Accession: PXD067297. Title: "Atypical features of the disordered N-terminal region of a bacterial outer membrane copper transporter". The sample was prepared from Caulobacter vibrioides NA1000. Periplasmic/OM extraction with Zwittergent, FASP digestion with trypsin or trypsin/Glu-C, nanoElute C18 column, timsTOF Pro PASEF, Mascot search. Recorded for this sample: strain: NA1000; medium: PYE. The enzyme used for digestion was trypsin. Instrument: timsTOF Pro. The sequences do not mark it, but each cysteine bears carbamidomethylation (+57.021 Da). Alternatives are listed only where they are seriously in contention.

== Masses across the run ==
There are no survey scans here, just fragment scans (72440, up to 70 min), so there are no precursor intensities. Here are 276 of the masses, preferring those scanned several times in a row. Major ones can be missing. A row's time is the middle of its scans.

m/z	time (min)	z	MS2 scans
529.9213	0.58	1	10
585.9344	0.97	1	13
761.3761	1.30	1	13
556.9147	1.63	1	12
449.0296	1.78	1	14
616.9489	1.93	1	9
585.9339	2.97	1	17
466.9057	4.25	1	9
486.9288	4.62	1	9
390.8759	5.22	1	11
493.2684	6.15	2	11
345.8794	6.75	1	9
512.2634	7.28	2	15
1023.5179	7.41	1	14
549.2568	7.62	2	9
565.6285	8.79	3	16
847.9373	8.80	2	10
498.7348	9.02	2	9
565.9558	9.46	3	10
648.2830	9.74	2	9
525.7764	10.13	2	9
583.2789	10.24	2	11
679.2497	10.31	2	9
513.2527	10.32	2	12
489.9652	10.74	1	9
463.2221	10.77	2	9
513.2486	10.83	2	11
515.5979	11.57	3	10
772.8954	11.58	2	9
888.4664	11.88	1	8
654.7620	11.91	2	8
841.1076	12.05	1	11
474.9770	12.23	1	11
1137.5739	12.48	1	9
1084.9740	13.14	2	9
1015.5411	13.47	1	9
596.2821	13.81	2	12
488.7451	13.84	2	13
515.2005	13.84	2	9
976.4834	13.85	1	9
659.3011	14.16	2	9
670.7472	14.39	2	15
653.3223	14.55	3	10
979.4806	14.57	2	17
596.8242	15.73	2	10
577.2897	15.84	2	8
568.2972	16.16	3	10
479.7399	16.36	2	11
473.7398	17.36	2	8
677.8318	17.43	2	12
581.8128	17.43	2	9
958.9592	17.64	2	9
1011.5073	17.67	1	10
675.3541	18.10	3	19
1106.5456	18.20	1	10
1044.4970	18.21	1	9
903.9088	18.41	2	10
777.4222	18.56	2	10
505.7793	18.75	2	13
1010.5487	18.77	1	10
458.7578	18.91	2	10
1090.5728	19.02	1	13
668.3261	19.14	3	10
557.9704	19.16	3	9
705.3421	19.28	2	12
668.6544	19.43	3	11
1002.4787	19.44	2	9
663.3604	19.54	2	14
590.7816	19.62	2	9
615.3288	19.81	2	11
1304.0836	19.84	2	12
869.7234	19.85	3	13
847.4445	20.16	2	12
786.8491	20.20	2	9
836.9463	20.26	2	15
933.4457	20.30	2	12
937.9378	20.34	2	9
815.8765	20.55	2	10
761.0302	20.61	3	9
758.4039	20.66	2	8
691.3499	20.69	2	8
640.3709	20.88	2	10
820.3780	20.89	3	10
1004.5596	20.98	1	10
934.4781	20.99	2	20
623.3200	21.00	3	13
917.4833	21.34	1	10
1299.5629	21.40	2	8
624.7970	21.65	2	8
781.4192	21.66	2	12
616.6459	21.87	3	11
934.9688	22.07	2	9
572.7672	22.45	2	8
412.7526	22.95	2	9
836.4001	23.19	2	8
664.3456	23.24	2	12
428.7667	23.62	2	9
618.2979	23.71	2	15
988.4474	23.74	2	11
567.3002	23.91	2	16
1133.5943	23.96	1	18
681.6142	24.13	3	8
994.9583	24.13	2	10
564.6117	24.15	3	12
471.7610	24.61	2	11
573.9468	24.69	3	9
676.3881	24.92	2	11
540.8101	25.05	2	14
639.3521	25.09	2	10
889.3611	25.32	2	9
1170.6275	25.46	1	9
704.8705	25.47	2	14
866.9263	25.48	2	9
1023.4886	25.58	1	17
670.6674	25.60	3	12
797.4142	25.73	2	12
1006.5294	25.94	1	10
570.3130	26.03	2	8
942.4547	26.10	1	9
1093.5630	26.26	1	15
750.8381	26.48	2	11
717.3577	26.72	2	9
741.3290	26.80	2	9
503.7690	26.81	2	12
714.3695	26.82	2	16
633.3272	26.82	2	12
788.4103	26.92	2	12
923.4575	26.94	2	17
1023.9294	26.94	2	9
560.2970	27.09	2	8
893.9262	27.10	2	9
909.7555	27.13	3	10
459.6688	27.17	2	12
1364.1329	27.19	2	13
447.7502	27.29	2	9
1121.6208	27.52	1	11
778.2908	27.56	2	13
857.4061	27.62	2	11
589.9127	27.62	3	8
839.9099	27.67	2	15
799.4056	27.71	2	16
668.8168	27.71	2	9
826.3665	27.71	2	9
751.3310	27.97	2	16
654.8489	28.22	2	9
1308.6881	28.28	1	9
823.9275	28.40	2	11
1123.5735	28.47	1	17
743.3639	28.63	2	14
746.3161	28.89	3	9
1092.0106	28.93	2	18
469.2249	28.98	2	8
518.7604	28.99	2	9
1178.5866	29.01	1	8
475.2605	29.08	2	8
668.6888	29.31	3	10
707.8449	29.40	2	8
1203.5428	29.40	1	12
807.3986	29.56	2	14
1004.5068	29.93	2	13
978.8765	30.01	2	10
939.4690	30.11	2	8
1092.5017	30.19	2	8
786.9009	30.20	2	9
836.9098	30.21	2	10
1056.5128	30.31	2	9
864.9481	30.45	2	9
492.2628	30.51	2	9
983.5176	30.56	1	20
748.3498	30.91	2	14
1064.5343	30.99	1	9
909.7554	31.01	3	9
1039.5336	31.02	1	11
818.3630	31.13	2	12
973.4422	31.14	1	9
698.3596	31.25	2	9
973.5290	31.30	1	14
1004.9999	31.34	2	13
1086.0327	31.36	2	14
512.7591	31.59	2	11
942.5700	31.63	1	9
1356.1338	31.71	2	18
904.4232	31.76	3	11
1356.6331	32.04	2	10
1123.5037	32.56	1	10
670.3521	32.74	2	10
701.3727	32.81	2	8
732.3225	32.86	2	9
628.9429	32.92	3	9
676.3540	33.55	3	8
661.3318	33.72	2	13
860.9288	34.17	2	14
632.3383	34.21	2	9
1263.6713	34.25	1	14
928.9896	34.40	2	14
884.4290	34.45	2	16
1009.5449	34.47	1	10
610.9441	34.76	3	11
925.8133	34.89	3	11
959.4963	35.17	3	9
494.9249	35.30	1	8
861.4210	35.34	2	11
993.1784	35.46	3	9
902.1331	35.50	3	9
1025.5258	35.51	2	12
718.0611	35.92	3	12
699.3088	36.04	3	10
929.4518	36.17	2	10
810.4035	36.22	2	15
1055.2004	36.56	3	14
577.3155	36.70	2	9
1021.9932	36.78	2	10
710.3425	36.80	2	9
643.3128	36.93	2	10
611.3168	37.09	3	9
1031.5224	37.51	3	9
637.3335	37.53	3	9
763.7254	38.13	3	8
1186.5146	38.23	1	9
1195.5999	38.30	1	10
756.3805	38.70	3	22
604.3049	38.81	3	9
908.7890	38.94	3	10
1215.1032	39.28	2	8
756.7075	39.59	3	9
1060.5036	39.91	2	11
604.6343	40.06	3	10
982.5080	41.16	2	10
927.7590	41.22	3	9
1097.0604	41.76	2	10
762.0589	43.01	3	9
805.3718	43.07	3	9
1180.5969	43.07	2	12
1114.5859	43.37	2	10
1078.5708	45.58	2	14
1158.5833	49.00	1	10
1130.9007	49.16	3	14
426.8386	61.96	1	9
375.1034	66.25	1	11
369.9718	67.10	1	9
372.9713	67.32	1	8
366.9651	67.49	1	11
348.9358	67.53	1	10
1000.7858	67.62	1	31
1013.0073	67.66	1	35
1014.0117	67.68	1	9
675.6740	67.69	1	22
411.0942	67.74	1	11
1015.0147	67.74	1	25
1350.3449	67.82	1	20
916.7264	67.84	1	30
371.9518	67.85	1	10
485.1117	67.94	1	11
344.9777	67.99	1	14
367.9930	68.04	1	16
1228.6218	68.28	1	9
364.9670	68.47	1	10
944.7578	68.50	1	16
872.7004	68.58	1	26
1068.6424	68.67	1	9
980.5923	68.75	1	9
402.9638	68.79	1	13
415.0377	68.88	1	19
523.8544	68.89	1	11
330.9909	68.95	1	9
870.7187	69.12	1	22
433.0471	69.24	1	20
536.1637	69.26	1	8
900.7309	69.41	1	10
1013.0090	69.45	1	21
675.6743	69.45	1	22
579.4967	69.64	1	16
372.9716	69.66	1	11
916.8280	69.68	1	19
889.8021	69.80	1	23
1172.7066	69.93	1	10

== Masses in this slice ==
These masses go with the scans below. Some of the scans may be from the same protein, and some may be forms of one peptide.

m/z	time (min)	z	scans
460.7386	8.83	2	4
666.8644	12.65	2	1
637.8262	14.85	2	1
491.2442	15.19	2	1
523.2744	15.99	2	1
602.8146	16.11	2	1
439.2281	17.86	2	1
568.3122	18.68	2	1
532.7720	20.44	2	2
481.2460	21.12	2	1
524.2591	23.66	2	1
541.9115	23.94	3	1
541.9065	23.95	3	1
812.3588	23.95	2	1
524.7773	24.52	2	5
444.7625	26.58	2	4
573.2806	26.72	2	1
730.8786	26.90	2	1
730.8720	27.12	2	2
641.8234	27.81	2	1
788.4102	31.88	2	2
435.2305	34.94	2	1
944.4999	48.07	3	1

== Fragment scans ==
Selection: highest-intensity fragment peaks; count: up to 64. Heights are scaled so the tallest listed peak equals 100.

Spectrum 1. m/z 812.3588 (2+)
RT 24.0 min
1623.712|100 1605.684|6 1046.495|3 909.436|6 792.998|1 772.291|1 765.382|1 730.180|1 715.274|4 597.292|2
Peptide: SGGNDFHGSLFSNER
Est. probability: 0.90
Competing matches: nothing close
Fragment assignments:
* 715.274 = b7
* 765.382 = y6
* 772.291 = b8
* 909.436 = y8
* 1046.495 = y9
* 1623.712 = p

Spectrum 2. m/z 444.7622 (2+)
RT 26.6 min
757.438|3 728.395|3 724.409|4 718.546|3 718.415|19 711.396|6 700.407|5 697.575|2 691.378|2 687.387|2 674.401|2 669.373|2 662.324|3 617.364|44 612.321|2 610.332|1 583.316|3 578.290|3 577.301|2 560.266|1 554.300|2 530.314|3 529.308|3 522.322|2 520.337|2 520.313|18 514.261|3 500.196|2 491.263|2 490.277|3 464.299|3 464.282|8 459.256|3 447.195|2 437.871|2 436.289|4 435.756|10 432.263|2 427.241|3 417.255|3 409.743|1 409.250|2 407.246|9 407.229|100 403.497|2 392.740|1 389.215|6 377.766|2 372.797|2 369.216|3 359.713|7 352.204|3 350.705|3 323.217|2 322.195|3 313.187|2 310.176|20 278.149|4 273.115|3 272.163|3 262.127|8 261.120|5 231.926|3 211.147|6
Peptide: GLTPIPYK
Est. probability: 0.99
Competing matches: nothing close
Fragment assignments:
* 272.163 = b3
* 310.176 = y2
* 350.705 = y6-H2O^2+
* 359.713 = y6^2+
* 369.216 = b4
* 407.229 = y3
* 407.246 = y7-H2O^2+
* 435.756 = p-H2O^2+
* 464.282 = b5-H2O
* 520.313 = y4
* 617.364 = y5
* 700.407 = y6-H2O
* 718.415 = y6
* 724.409 = b7-H2O

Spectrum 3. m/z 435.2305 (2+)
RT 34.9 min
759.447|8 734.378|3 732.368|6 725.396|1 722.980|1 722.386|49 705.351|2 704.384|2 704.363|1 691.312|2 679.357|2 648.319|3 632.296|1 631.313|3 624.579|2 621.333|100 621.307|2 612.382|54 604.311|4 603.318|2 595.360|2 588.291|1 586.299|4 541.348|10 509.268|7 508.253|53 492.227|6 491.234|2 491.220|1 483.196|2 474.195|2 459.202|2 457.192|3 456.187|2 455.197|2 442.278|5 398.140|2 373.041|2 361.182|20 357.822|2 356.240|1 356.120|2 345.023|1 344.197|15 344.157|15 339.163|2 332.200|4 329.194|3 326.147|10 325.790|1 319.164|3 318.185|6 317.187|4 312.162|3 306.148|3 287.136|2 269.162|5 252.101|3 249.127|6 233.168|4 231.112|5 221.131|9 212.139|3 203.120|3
Peptide: FTLFGER
Est. probability: 0.98
Competing matches: nothing close
Fragment assignments:
* 221.131 = a2
* 231.112 = b2-H2O
* 249.127 = b2
* 287.136 = y2-NH3
* 344.157 = y3-NH3
* 344.197 = b3-H2O
* 361.182 = y3
* 491.220 = y4-NH3
* 508.253 = y4
* 509.268 = b4
* 603.318 = y5-H2O
* 604.311 = y5-NH3
* 621.333 = y5
* 704.363 = y6-H2O
* 705.351 = y6-NH3
* 722.386 = y6

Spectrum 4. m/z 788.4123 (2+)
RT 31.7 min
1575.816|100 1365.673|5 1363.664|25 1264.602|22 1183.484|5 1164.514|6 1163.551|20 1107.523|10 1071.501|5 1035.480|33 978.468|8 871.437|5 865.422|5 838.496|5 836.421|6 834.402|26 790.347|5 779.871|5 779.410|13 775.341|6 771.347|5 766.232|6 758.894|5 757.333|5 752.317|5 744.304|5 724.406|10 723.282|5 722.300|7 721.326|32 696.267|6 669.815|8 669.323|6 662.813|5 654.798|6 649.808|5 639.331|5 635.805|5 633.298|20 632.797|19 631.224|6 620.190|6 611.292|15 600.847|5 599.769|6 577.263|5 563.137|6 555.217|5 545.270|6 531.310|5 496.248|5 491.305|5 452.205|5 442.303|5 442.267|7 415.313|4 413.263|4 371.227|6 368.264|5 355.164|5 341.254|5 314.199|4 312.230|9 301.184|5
Peptide: VLVTGAGGSIGSELCR
Est. probability: 0.90
Competing matches: nothing close
Fragment assignments:
* 312.230 = b3
* 371.227 = int(LVTG)
* 632.797 = y13^2+
* 633.298 = y13^2+ isotope
* 721.326 = y6
* 724.406 = b9-H2O
* 779.410 = p-H2O^2+
* 834.402 = y7
* 978.468 = y9
* 1035.480 = y10
* 1163.551 = y12
* 1264.602 = y13
* 1363.664 = y14
* 1575.816 = p

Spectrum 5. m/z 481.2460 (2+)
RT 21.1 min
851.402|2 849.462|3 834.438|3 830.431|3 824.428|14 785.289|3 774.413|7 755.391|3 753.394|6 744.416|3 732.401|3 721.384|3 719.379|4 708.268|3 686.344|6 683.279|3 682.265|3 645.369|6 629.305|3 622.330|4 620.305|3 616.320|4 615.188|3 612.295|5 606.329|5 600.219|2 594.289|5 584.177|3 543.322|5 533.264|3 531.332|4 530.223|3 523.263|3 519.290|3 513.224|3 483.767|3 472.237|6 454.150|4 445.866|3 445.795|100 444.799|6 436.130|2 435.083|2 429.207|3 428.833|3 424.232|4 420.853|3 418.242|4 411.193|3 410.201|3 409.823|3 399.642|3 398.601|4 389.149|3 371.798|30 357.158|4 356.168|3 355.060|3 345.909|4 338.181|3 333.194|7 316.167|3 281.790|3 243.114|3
Peptide: HAFSSVWK
Est. probability: 0.90
Competing matches: nothing close
Fragment assignments:
* 316.167 = y2-NH3
* 333.194 = y2
* 356.168 = b3
* 472.237 = p-H2O^2+
* 519.290 = y4
* 606.329 = y5
* 629.305 = b6
* 753.394 = y6
* 824.428 = y7

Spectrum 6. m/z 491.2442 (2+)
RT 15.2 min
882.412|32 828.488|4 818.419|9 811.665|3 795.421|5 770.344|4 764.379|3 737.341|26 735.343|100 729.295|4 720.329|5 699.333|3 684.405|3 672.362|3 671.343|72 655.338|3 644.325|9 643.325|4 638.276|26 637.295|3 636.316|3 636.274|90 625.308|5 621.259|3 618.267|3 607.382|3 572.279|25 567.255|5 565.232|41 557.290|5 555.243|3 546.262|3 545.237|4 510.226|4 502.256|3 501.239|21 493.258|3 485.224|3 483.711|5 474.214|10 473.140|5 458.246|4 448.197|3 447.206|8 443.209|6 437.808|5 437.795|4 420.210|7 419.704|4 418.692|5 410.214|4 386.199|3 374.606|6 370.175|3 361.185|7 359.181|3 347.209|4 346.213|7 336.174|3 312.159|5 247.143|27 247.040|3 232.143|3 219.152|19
Peptide: VFVAGM[+15.9949]GER
Est. probability: 0.99
Competing matches: nothing close
Fragment assignments:
* 219.152 = a2
* 247.143 = b2
* 346.213 = b3
* 361.185 = y3
* 501.239 = y5-CH4SO
* 565.232 = y5
* 572.279 = y6-CH4SO
* 618.267 = y6-H2O
* 636.274 = y6
* 671.343 = y7-CH4SO
* 735.343 = y7
* 818.419 = y8-CH4SO
* 882.412 = y8

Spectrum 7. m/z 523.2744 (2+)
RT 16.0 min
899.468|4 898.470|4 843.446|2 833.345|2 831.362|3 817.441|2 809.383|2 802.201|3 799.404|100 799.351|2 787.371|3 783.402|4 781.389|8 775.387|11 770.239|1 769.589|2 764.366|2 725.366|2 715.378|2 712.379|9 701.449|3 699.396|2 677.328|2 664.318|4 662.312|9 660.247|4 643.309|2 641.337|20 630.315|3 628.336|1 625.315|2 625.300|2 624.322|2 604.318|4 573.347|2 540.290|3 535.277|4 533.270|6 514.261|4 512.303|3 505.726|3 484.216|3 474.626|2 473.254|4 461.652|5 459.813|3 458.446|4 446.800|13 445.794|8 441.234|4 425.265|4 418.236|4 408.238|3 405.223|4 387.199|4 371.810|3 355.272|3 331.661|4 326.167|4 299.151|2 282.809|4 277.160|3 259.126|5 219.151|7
Peptide: FVSATDHLR
Est. probability: 0.99
Competing matches: nothing close
Fragment assignments:
* 219.151 = a2
* 387.199 = b4-H2O
* 408.238 = y3-NH3
* 425.265 = y3
* 441.234 = y8-NH3^2+
* 514.261 = p-H2O^2+
* 540.290 = y4
* 624.322 = y5-NH3
* 641.337 = y5
* 712.379 = y6
* 781.389 = y7-H2O
* 799.404 = y7
* 898.470 = y8
* 899.468 = y8 isotope

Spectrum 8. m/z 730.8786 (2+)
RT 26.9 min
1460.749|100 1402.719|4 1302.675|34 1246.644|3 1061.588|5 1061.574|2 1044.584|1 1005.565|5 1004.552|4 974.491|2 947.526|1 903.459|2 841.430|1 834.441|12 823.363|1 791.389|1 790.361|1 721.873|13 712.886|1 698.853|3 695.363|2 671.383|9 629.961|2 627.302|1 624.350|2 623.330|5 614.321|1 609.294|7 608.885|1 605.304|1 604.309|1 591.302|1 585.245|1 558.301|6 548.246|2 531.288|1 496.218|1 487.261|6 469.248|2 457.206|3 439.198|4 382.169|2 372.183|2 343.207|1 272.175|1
Peptide: GTGPSGGLYIAGSAPR
Est. probability: 0.99
Competing matches: nothing close
Fragment assignments:
* 272.175 = y2
* 343.207 = y3
* 382.169 = b5-H2O
* 439.198 = b6-H2O
* 457.206 = b6
* 469.248 = y5-H2O
* 487.261 = y5
* 496.218 = b7-H2O
* 531.288 = y11^2+
* 558.301 = y6
* 609.294 = b8-H2O
* 614.321 = y13-H2O^2+
* 623.330 = y13^2+
* 627.302 = b8
* 671.383 = y7
* 721.873 = p-H2O^2+
* 790.361 = b9
* 834.441 = y8
* 903.459 = b10
* 947.526 = y9
* 974.491 = b11
* 1004.552 = y10
* 1061.574 = y11
* 1302.675 = y14
* 1460.749 = p

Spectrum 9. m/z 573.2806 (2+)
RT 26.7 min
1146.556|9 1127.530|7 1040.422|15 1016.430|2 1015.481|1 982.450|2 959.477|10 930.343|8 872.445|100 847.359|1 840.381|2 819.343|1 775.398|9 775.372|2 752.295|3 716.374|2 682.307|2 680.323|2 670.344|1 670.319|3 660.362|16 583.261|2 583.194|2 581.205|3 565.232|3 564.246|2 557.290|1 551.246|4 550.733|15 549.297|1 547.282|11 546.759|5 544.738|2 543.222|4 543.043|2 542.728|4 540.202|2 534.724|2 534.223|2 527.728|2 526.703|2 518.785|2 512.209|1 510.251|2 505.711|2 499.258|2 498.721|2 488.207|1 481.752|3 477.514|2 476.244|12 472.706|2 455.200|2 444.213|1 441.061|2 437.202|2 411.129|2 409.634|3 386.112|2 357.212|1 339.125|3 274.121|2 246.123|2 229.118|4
Peptide: WSPDLATEAR
Est. probability: 0.99
Competing matches: nothing close
Fragment assignments:
* 229.118 = int(DL)
* 246.123 = a2
* 274.121 = b2
* 476.244 = y4
* 547.282 = y5
* 660.362 = y6
* 670.319 = b6
* 775.398 = y7
* 872.445 = y8
* 959.477 = y9

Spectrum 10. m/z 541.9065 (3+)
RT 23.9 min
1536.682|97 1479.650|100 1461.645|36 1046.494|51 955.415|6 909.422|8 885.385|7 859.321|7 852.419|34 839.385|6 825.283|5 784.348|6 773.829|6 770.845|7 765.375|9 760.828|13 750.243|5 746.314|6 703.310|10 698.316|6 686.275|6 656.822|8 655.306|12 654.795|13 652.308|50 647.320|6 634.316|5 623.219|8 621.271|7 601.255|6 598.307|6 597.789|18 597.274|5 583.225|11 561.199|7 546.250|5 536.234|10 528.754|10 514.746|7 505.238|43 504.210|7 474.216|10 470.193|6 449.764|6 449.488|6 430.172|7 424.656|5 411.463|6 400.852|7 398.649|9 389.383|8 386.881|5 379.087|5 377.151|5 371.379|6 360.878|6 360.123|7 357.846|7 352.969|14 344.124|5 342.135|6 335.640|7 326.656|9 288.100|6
Peptide: SGGNDFHGSLFSNER
Est. probability: 0.99
Competing matches: nothing close
Fragment assignments:
* 326.656 = y5^2+
* 430.172 = b9^2+
* 505.238 = y4
* 514.746 = y9-H2O^2+
* 536.234 = p-NH3^3+
* 561.199 = b6-NH3
* 652.308 = y5
* 654.795 = y11^2+
* 703.310 = y12-NH3^2+
* 765.375 = y6
* 852.419 = y7
* 859.321 = b9
* 1046.494 = y9
* 1461.645 = y13-H2O
* 1479.650 = y13
* 1536.682 = y14

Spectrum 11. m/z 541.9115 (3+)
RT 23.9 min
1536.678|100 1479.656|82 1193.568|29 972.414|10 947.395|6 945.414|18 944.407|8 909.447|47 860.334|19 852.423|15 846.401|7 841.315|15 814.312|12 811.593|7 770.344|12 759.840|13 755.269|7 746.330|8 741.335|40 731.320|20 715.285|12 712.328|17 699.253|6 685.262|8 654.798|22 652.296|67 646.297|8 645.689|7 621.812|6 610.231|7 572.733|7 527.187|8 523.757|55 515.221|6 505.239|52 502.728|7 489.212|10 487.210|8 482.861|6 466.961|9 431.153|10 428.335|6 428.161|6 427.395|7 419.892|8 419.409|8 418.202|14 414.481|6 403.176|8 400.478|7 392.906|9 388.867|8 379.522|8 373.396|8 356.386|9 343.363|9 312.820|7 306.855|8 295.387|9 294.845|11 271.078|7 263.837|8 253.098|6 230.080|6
Same precursor as scan 10 and at about the same time. The peaks in common include that scan's y4, y5, y7, y11^2+, y13 and y14.
Peptide: SGGNDFHGSLFSNER
Est. probability: 0.99
Competing matches: nothing close
Fragment assignments:
* 418.202 = y3
* 431.153 = b5
* 505.239 = y4
* 523.757 = y9^2+
* 646.297 = y11-NH3^2+
* 652.296 = y5
* 654.798 = y11^2+
* 715.285 = b7
* 731.320 = y13-H2O^2+
* 755.269 = b8-NH3
* 759.840 = y14-H2O^2+
* 841.315 = b9-H2O
* 852.423 = y7
* 909.447 = y8
* 972.414 = b10
* 1193.568 = y10
* 1479.656 = y13
* 1536.678 = y14

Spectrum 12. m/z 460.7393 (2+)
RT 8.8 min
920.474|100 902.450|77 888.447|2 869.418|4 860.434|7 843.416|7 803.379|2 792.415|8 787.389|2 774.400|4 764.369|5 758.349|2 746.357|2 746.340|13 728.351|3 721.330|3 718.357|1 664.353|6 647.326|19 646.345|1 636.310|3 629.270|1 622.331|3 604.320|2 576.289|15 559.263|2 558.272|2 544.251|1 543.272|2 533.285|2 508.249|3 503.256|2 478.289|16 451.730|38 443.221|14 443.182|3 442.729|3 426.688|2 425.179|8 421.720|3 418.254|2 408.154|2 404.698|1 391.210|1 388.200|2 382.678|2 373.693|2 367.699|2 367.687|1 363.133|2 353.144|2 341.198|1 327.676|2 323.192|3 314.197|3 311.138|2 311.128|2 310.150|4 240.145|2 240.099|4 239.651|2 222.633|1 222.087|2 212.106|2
Peptide: QQADFRR
Est. probability: 0.95
Competing matches: nothing close
Fragment assignments:
* 240.099 = b2-NH3
* 310.150 = b3-H2O
* 311.138 = b3-NH3
* 314.197 = y2-NH3
* 388.200 = y6-NH3^2+
* 425.179 = b4-H2O
* 451.730 = p-H2O^2+
* 478.289 = y3
* 576.289 = y4-NH3
* 646.345 = y5-H2O
* 647.326 = y5-NH3
* 664.353 = y5
* 728.351 = b6-H2O
* 746.357 = b6
* 774.400 = y6-H2O
* 792.415 = y6
* 920.474 = p

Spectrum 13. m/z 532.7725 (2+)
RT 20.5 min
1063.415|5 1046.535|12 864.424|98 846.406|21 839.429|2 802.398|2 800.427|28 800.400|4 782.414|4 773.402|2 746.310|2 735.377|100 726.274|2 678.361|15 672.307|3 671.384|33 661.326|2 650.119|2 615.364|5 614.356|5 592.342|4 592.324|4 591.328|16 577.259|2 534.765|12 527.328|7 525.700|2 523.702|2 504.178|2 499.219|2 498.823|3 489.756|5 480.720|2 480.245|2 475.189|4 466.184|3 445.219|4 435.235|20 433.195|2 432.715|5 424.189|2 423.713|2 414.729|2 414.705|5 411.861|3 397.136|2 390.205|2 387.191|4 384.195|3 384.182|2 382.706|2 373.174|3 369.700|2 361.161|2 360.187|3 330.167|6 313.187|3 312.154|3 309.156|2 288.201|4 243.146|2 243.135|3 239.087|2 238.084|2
Peptide: SLEGSGVM[+15.9949]IR
Est. probability: 0.99
Competing matches: nothing close
Fragment assignments:
* 243.135 = int(LE)
* 288.201 = y2
* 312.154 = b3-H2O
* 330.167 = b3
* 387.191 = b4
* 423.713 = y8-H2O^2+
* 432.715 = y8^2+
* 435.235 = y3
* 527.328 = y5-CH4SO
* 591.328 = y5
* 661.326 = y6-NH3
* 671.384 = y7-CH4SO
* 678.361 = y6
* 735.377 = y7
* 800.427 = y8-CH4SO
* 846.406 = y8-H2O
* 864.424 = y8

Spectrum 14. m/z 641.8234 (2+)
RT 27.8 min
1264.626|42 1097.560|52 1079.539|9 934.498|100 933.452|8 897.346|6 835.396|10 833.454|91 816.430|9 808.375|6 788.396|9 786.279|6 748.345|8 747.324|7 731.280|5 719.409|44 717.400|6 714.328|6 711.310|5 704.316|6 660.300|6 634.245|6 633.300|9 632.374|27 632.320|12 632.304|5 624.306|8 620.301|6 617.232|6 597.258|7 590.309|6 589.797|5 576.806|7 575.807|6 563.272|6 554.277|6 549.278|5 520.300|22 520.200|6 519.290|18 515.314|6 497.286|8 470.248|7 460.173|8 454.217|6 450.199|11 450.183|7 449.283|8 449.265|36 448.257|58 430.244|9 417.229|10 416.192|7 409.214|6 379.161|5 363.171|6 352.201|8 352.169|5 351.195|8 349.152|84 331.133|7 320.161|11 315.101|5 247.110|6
Peptide: NAYTNSLAPGFK
Est. probability: 0.99
Competing matches: nothing close
Fragment assignments:
* 349.152 = b3
* 379.161 = int(YTN)
* 417.229 = y8^2+
* 430.244 = y4-H2O
* 448.257 = y4
* 450.199 = b4
* 519.290 = y5
* 549.278 = y10^2+
* 575.807 = y11-H2O^2+
* 632.374 = y6
* 634.245 = b6-NH3
* 719.409 = y7
* 747.324 = b7-NH3
* 816.430 = y8-NH3
* 833.454 = y8
* 835.396 = b8
* 934.498 = y9
* 1079.539 = y10-H2O
* 1097.560 = y10

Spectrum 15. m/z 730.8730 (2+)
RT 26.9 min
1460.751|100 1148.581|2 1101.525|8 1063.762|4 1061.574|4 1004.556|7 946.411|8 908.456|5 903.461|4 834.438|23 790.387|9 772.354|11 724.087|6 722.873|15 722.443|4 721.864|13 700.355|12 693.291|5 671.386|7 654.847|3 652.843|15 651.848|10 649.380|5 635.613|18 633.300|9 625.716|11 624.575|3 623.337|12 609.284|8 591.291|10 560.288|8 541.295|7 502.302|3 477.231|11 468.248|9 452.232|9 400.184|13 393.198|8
The same precursor as scan 8 and at about the same time. Recurring here: that scan's b10, y7, y8, y10, y11 and y13^2+.
Peptide: GTGPSGGLYIAGSAPR
Est. probability: 0.90
Competing matches: nothing close
Fragment assignments:
* 400.184 = b5
* 623.337 = y13^2+
* 651.848 = y14^2+
* 671.386 = y7
* 721.864 = p-H2O^2+
* 772.354 = b9-H2O
* 790.387 = b9
* 834.438 = y8
* 903.461 = b10
* 1004.556 = y10
* 1061.574 = y11
* 1460.751 = p

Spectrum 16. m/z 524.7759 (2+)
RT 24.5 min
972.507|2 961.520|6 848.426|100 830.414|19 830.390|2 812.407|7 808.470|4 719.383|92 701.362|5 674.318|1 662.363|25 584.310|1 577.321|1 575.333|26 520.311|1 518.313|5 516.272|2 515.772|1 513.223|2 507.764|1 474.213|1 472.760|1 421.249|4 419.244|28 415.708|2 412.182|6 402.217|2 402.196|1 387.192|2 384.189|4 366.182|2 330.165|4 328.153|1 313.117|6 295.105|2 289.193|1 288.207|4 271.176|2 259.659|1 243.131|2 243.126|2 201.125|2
Relative to scan 13, this peptide measures about 15.99 Da lighter. The peaks in common include that scan's b3, b4 and y2. Shifted by that mass: scan 13's y3 to 419.244, y5 to 575.333, y6 to 662.363, y7 to 719.383, y8 to 848.426.
Peptide: SLEGSGVMIR
Est. probability: 0.99
Competing matches: nothing close
Fragment assignments:
* 201.125 = b2
* 271.176 = y2-NH3
* 288.207 = y2
* 330.165 = b3
* 387.192 = b4
* 402.217 = y3-NH3
* 415.708 = y8-H2O^2+
* 419.244 = y3
* 474.213 = b5
* 513.223 = b6-H2O
* 515.772 = p-H2O^2+
* 516.272 = p-NH3^2+
* 518.313 = y4
* 575.333 = y5
* 662.363 = y6
* 701.362 = y7-H2O
* 719.383 = y7
* 830.414 = y8-H2O
* 848.426 = y8
* 961.520 = y9

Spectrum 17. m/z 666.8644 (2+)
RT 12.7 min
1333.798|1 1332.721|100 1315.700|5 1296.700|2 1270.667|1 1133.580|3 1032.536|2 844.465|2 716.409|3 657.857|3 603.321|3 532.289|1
Peptide: KATTSQLANVGSR
Est. probability: 0.90
Competing matches: nothing close
Fragment assignments:
* 532.289 = y5
* 603.321 = y6
* 657.857 = p-H2O^2+
* 716.409 = y7
* 844.465 = y8
* 1032.536 = y10
* 1133.580 = y11
* 1332.721 = p

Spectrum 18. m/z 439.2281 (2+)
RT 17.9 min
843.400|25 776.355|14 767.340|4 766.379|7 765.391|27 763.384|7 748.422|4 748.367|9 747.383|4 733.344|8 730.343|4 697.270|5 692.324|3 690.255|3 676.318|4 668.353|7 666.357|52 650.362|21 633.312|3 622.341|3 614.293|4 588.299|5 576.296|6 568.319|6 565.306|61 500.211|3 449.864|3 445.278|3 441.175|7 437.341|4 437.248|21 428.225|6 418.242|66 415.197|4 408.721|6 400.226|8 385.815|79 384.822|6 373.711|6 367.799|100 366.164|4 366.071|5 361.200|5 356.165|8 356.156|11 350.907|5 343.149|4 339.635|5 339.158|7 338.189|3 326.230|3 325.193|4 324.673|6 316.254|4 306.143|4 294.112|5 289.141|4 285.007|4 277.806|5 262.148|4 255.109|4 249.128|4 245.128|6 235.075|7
Peptide: NPTFGVSR
Est. probability: 0.75
Competing matches: nothing close
Fragment assignments:
* 245.128 = y2-NH3
* 262.148 = y2
* 306.143 = int(TFG)
* 324.673 = y6-H2O^2+
* 400.226 = y4-H2O
* 418.242 = y4
* 500.211 = b5-NH3
* 565.306 = y5
* 666.357 = y6

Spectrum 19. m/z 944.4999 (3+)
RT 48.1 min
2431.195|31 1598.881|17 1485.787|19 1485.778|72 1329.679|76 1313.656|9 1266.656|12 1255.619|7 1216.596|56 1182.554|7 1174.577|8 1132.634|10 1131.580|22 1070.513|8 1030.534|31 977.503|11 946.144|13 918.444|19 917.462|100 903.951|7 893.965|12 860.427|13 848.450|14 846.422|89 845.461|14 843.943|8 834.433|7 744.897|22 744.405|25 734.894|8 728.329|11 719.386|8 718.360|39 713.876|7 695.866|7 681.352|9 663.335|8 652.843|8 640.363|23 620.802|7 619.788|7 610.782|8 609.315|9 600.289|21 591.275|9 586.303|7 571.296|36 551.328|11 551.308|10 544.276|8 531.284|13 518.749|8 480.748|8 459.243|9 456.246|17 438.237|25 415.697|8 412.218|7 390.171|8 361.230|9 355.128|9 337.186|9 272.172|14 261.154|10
Peptide: RDPLANLDFVARGTGPSGGLYIAGSAPR with an M+3 precursor
Est. probability: 0.45
Competing matches: nothing close
Fragment assignments:
* 272.172 = y2
* 412.218 = y4-H2O
* 531.284 = y11^2+
* 571.296 = b10^2+
* 834.433 = y8
* 893.965 = y19^2+
* 903.951 = b18-H2O^2+
* 1131.580 = y12-NH3

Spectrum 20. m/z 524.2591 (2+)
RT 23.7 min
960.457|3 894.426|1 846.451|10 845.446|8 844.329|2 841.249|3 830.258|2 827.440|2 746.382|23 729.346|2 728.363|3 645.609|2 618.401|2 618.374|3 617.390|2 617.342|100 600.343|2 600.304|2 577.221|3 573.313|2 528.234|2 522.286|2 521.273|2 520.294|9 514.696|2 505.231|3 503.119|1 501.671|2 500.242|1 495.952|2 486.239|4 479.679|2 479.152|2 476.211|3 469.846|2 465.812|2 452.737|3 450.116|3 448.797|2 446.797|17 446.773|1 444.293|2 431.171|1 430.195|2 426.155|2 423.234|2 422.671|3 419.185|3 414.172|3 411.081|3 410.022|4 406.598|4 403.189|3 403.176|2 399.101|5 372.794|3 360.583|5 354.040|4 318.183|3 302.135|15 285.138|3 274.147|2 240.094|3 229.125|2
Peptide: SDVQ[+0.9840]PPFTR
Est. probability: 0.99
Competing matches: nothing close
Fragment assignments:
* 302.135 = b3
* 423.234 = y3
* 431.171 = b4
* 520.294 = y4
* 528.234 = b5
* 600.304 = y5-NH3
* 617.342 = y5
* 728.363 = y6-H2O
* 729.346 = y6-NH3
* 746.382 = y6
* 827.440 = y7-H2O
* 845.446 = y7

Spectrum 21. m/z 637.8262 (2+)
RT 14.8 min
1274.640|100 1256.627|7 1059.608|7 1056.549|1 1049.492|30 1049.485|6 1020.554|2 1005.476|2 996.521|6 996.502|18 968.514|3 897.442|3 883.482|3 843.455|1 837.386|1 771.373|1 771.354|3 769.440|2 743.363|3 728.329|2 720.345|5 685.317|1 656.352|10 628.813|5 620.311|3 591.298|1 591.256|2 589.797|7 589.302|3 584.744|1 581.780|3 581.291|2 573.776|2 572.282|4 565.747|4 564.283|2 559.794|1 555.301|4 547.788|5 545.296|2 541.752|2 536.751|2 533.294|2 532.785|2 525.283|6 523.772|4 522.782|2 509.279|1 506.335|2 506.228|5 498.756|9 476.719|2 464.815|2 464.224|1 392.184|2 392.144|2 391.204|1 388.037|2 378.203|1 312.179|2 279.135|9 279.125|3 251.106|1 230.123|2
Peptide: IDYNITDKHR
Est. probability: 0.90
Competing matches: nothing close
Fragment assignments:
* 312.179 = y2
* 392.184 = b3
* 506.228 = b4
* 523.772 = y8^2+
* 555.301 = y4
* 572.282 = y9-H2O^2+
* 581.291 = y9^2+
* 656.352 = y5
* 769.440 = y6
* 883.482 = y7

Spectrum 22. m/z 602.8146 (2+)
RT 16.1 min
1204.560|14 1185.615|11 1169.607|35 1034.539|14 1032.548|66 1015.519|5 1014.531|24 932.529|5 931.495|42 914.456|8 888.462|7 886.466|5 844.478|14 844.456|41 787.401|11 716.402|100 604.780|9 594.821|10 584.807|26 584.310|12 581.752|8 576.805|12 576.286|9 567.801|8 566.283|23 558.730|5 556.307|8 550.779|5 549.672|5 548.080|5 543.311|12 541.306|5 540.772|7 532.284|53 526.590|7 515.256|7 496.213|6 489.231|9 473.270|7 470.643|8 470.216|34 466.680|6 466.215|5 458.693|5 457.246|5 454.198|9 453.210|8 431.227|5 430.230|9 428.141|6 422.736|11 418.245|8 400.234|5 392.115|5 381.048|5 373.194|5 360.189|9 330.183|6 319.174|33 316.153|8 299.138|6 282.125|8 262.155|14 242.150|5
Relative to scan 17, this peptide measures about 128.10 Da lighter. Shared peaks include that scan's y5, y7, y8 and y10.
Peptide: ATTSQLANVGSR
Est. probability: 0.99
Competing matches: nothing close
Fragment assignments:
* 242.150 = int(QL)
* 262.155 = y2
* 319.174 = y3
* 400.234 = y4-H2O
* 418.245 = y4
* 422.736 = y8^2+
* 430.230 = int(TSQL)
* 457.246 = y9-H2O^2+
* 489.231 = b5
* 515.256 = y5-NH3
* 532.284 = y5
* 584.310 = b6-H2O
* 716.402 = y7
* 787.401 = b8
* 844.456 = y8
* 886.466 = b9
* 914.456 = y9-NH3
* 931.495 = y9
* 1014.531 = y10-H2O
* 1015.519 = y10-NH3
* 1032.548 = y10

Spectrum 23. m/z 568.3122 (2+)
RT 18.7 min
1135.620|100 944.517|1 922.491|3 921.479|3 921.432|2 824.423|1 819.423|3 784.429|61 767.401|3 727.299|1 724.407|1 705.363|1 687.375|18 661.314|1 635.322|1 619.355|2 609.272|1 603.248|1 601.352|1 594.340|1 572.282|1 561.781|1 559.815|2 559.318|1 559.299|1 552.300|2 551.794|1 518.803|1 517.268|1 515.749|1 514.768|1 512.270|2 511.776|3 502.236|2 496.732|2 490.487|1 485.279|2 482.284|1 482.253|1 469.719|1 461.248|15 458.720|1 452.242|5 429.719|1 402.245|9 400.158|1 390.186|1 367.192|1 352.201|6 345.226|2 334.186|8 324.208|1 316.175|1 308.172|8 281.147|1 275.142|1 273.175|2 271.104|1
Peptide: LTHPGIDGGLR
Est. probability: 0.99
Competing matches: nothing close
Fragment assignments:
* 324.208 = a3
* 334.186 = b3-H2O
* 345.226 = y3
* 352.201 = b3
* 402.245 = y4
* 452.242 = y9-H2O^2+
* 461.248 = y9^2+
* 511.776 = y10^2+
* 517.268 = y5
* 559.318 = p-H2O^2+
* 601.352 = b6-H2O
* 619.355 = b6
* 687.375 = y7
* 767.401 = y8-NH3
* 784.429 = y8
* 921.479 = y9
* 922.491 = y9 isotope
* 1135.620 = p

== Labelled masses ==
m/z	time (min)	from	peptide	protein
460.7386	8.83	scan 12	QQADFRR	Outer membrane protein (A0A0H3C5D4)
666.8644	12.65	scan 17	KATTSQLANVGSR	OAR protein (A0A0H3C5J4)
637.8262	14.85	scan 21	IDYNITDKHR	OAR protein (A0A0H3C5J4)
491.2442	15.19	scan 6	VFVAGM[+15.9949]GER	Outer membrane protein (A0A0H3C5D4)
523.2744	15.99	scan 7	FVSATDHLR	UDP-N-acetylglucosamine 4,6-dehydratase/UDP-D-quinovosamine 4-dehydrogenase (A0A0H3CEK5)
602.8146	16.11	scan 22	ATTSQLANVGSR	OAR protein (A0A0H3C5J4)
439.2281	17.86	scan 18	NPTFGVSR (uncertain)	OAR protein (A0A0H3C5J4), if the peptide is right
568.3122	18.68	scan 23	LTHPGIDGGLR	UDP-N-acetylglucosamine 4,6-dehydratase/UDP-D-quinovosamine 4-dehydrogenase (A0A0H3CEK5)
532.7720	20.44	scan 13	SLEGSGVM[+15.9949]IR	Outer membrane protein (A0A0H3C5D4)
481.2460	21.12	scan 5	HAFSSVWK	OAR protein (A0A0H3C5J4)
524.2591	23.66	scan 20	SDVQ[+0.9840]PPFTR	Outer membrane protein (A0A0H3C5D4)
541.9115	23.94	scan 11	SGGNDFHGSLFSNER	OAR protein (A0A0H3C5J4)
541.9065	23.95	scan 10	SGGNDFHGSLFSNER	OAR protein (A0A0H3C5J4)
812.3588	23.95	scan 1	SGGNDFHGSLFSNER	OAR protein (A0A0H3C5J4)
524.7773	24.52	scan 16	SLEGSGVMIR	Outer membrane protein (A0A0H3C5D4)
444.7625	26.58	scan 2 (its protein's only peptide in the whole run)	GLTPIPYK	Conserved hypothetical membrane protein (A0A0H3CAA0) (rests on one peptide)
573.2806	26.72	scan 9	WSPDLATEAR	OAR protein (A0A0H3C5J4)
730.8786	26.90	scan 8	GTGPSGGLYIAGSAPR	OAR protein (A0A0H3C5J4)
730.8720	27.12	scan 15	GTGPSGGLYIAGSAPR	OAR protein (A0A0H3C5J4)
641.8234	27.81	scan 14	NAYTNSLAPGFK	OAR protein (A0A0H3C5J4)
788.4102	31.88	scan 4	VLVTGAGGSIGSELCR	UDP-N-acetylglucosamine 4,6-dehydratase/UDP-D-quinovosamine 4-dehydrogenase (A0A0H3CEK5)
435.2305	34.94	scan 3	FTLFGER	OAR protein (A0A0H3C5J4)
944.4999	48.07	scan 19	RDPLANLDFVARGTGPSGGLYIAGSAPR with an M+3 precursor (only a guess)	OAR protein (A0A0H3C5J4), if the peptide is right

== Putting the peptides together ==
- Scans 1, 3, 5, 8, 9, 10, 11, 14, 15, 17, 21 and 22: 9 peptides of OAR protein (CCNA_00776, A0A0H3C5J4). These scans cover residues 130-142, 178-193, 255-269, 402-411, 418-425, 457-466, 771-782 and 982-988 of its 1187 residues. Scans 18 and 19 may belong here too.
- Scans 4, 7 and 23: 3 peptides of UDP-N-acetylglucosamine 4,6-dehydratase/UDP-D-quinovosamine 4-dehydrogenase (CCNA_03316, A0A0H3CEK5). These scans cover residues 61-69, 87-97 and 287-302 of its 627 residues.
- Scans 6, 12, 13, 16 and 20: 4 peptides of Outer membrane protein (CCNA_00201, A0A0H3C5D4). These scans cover residues 89-105, 126-134 and 192-200 of its 226 residues.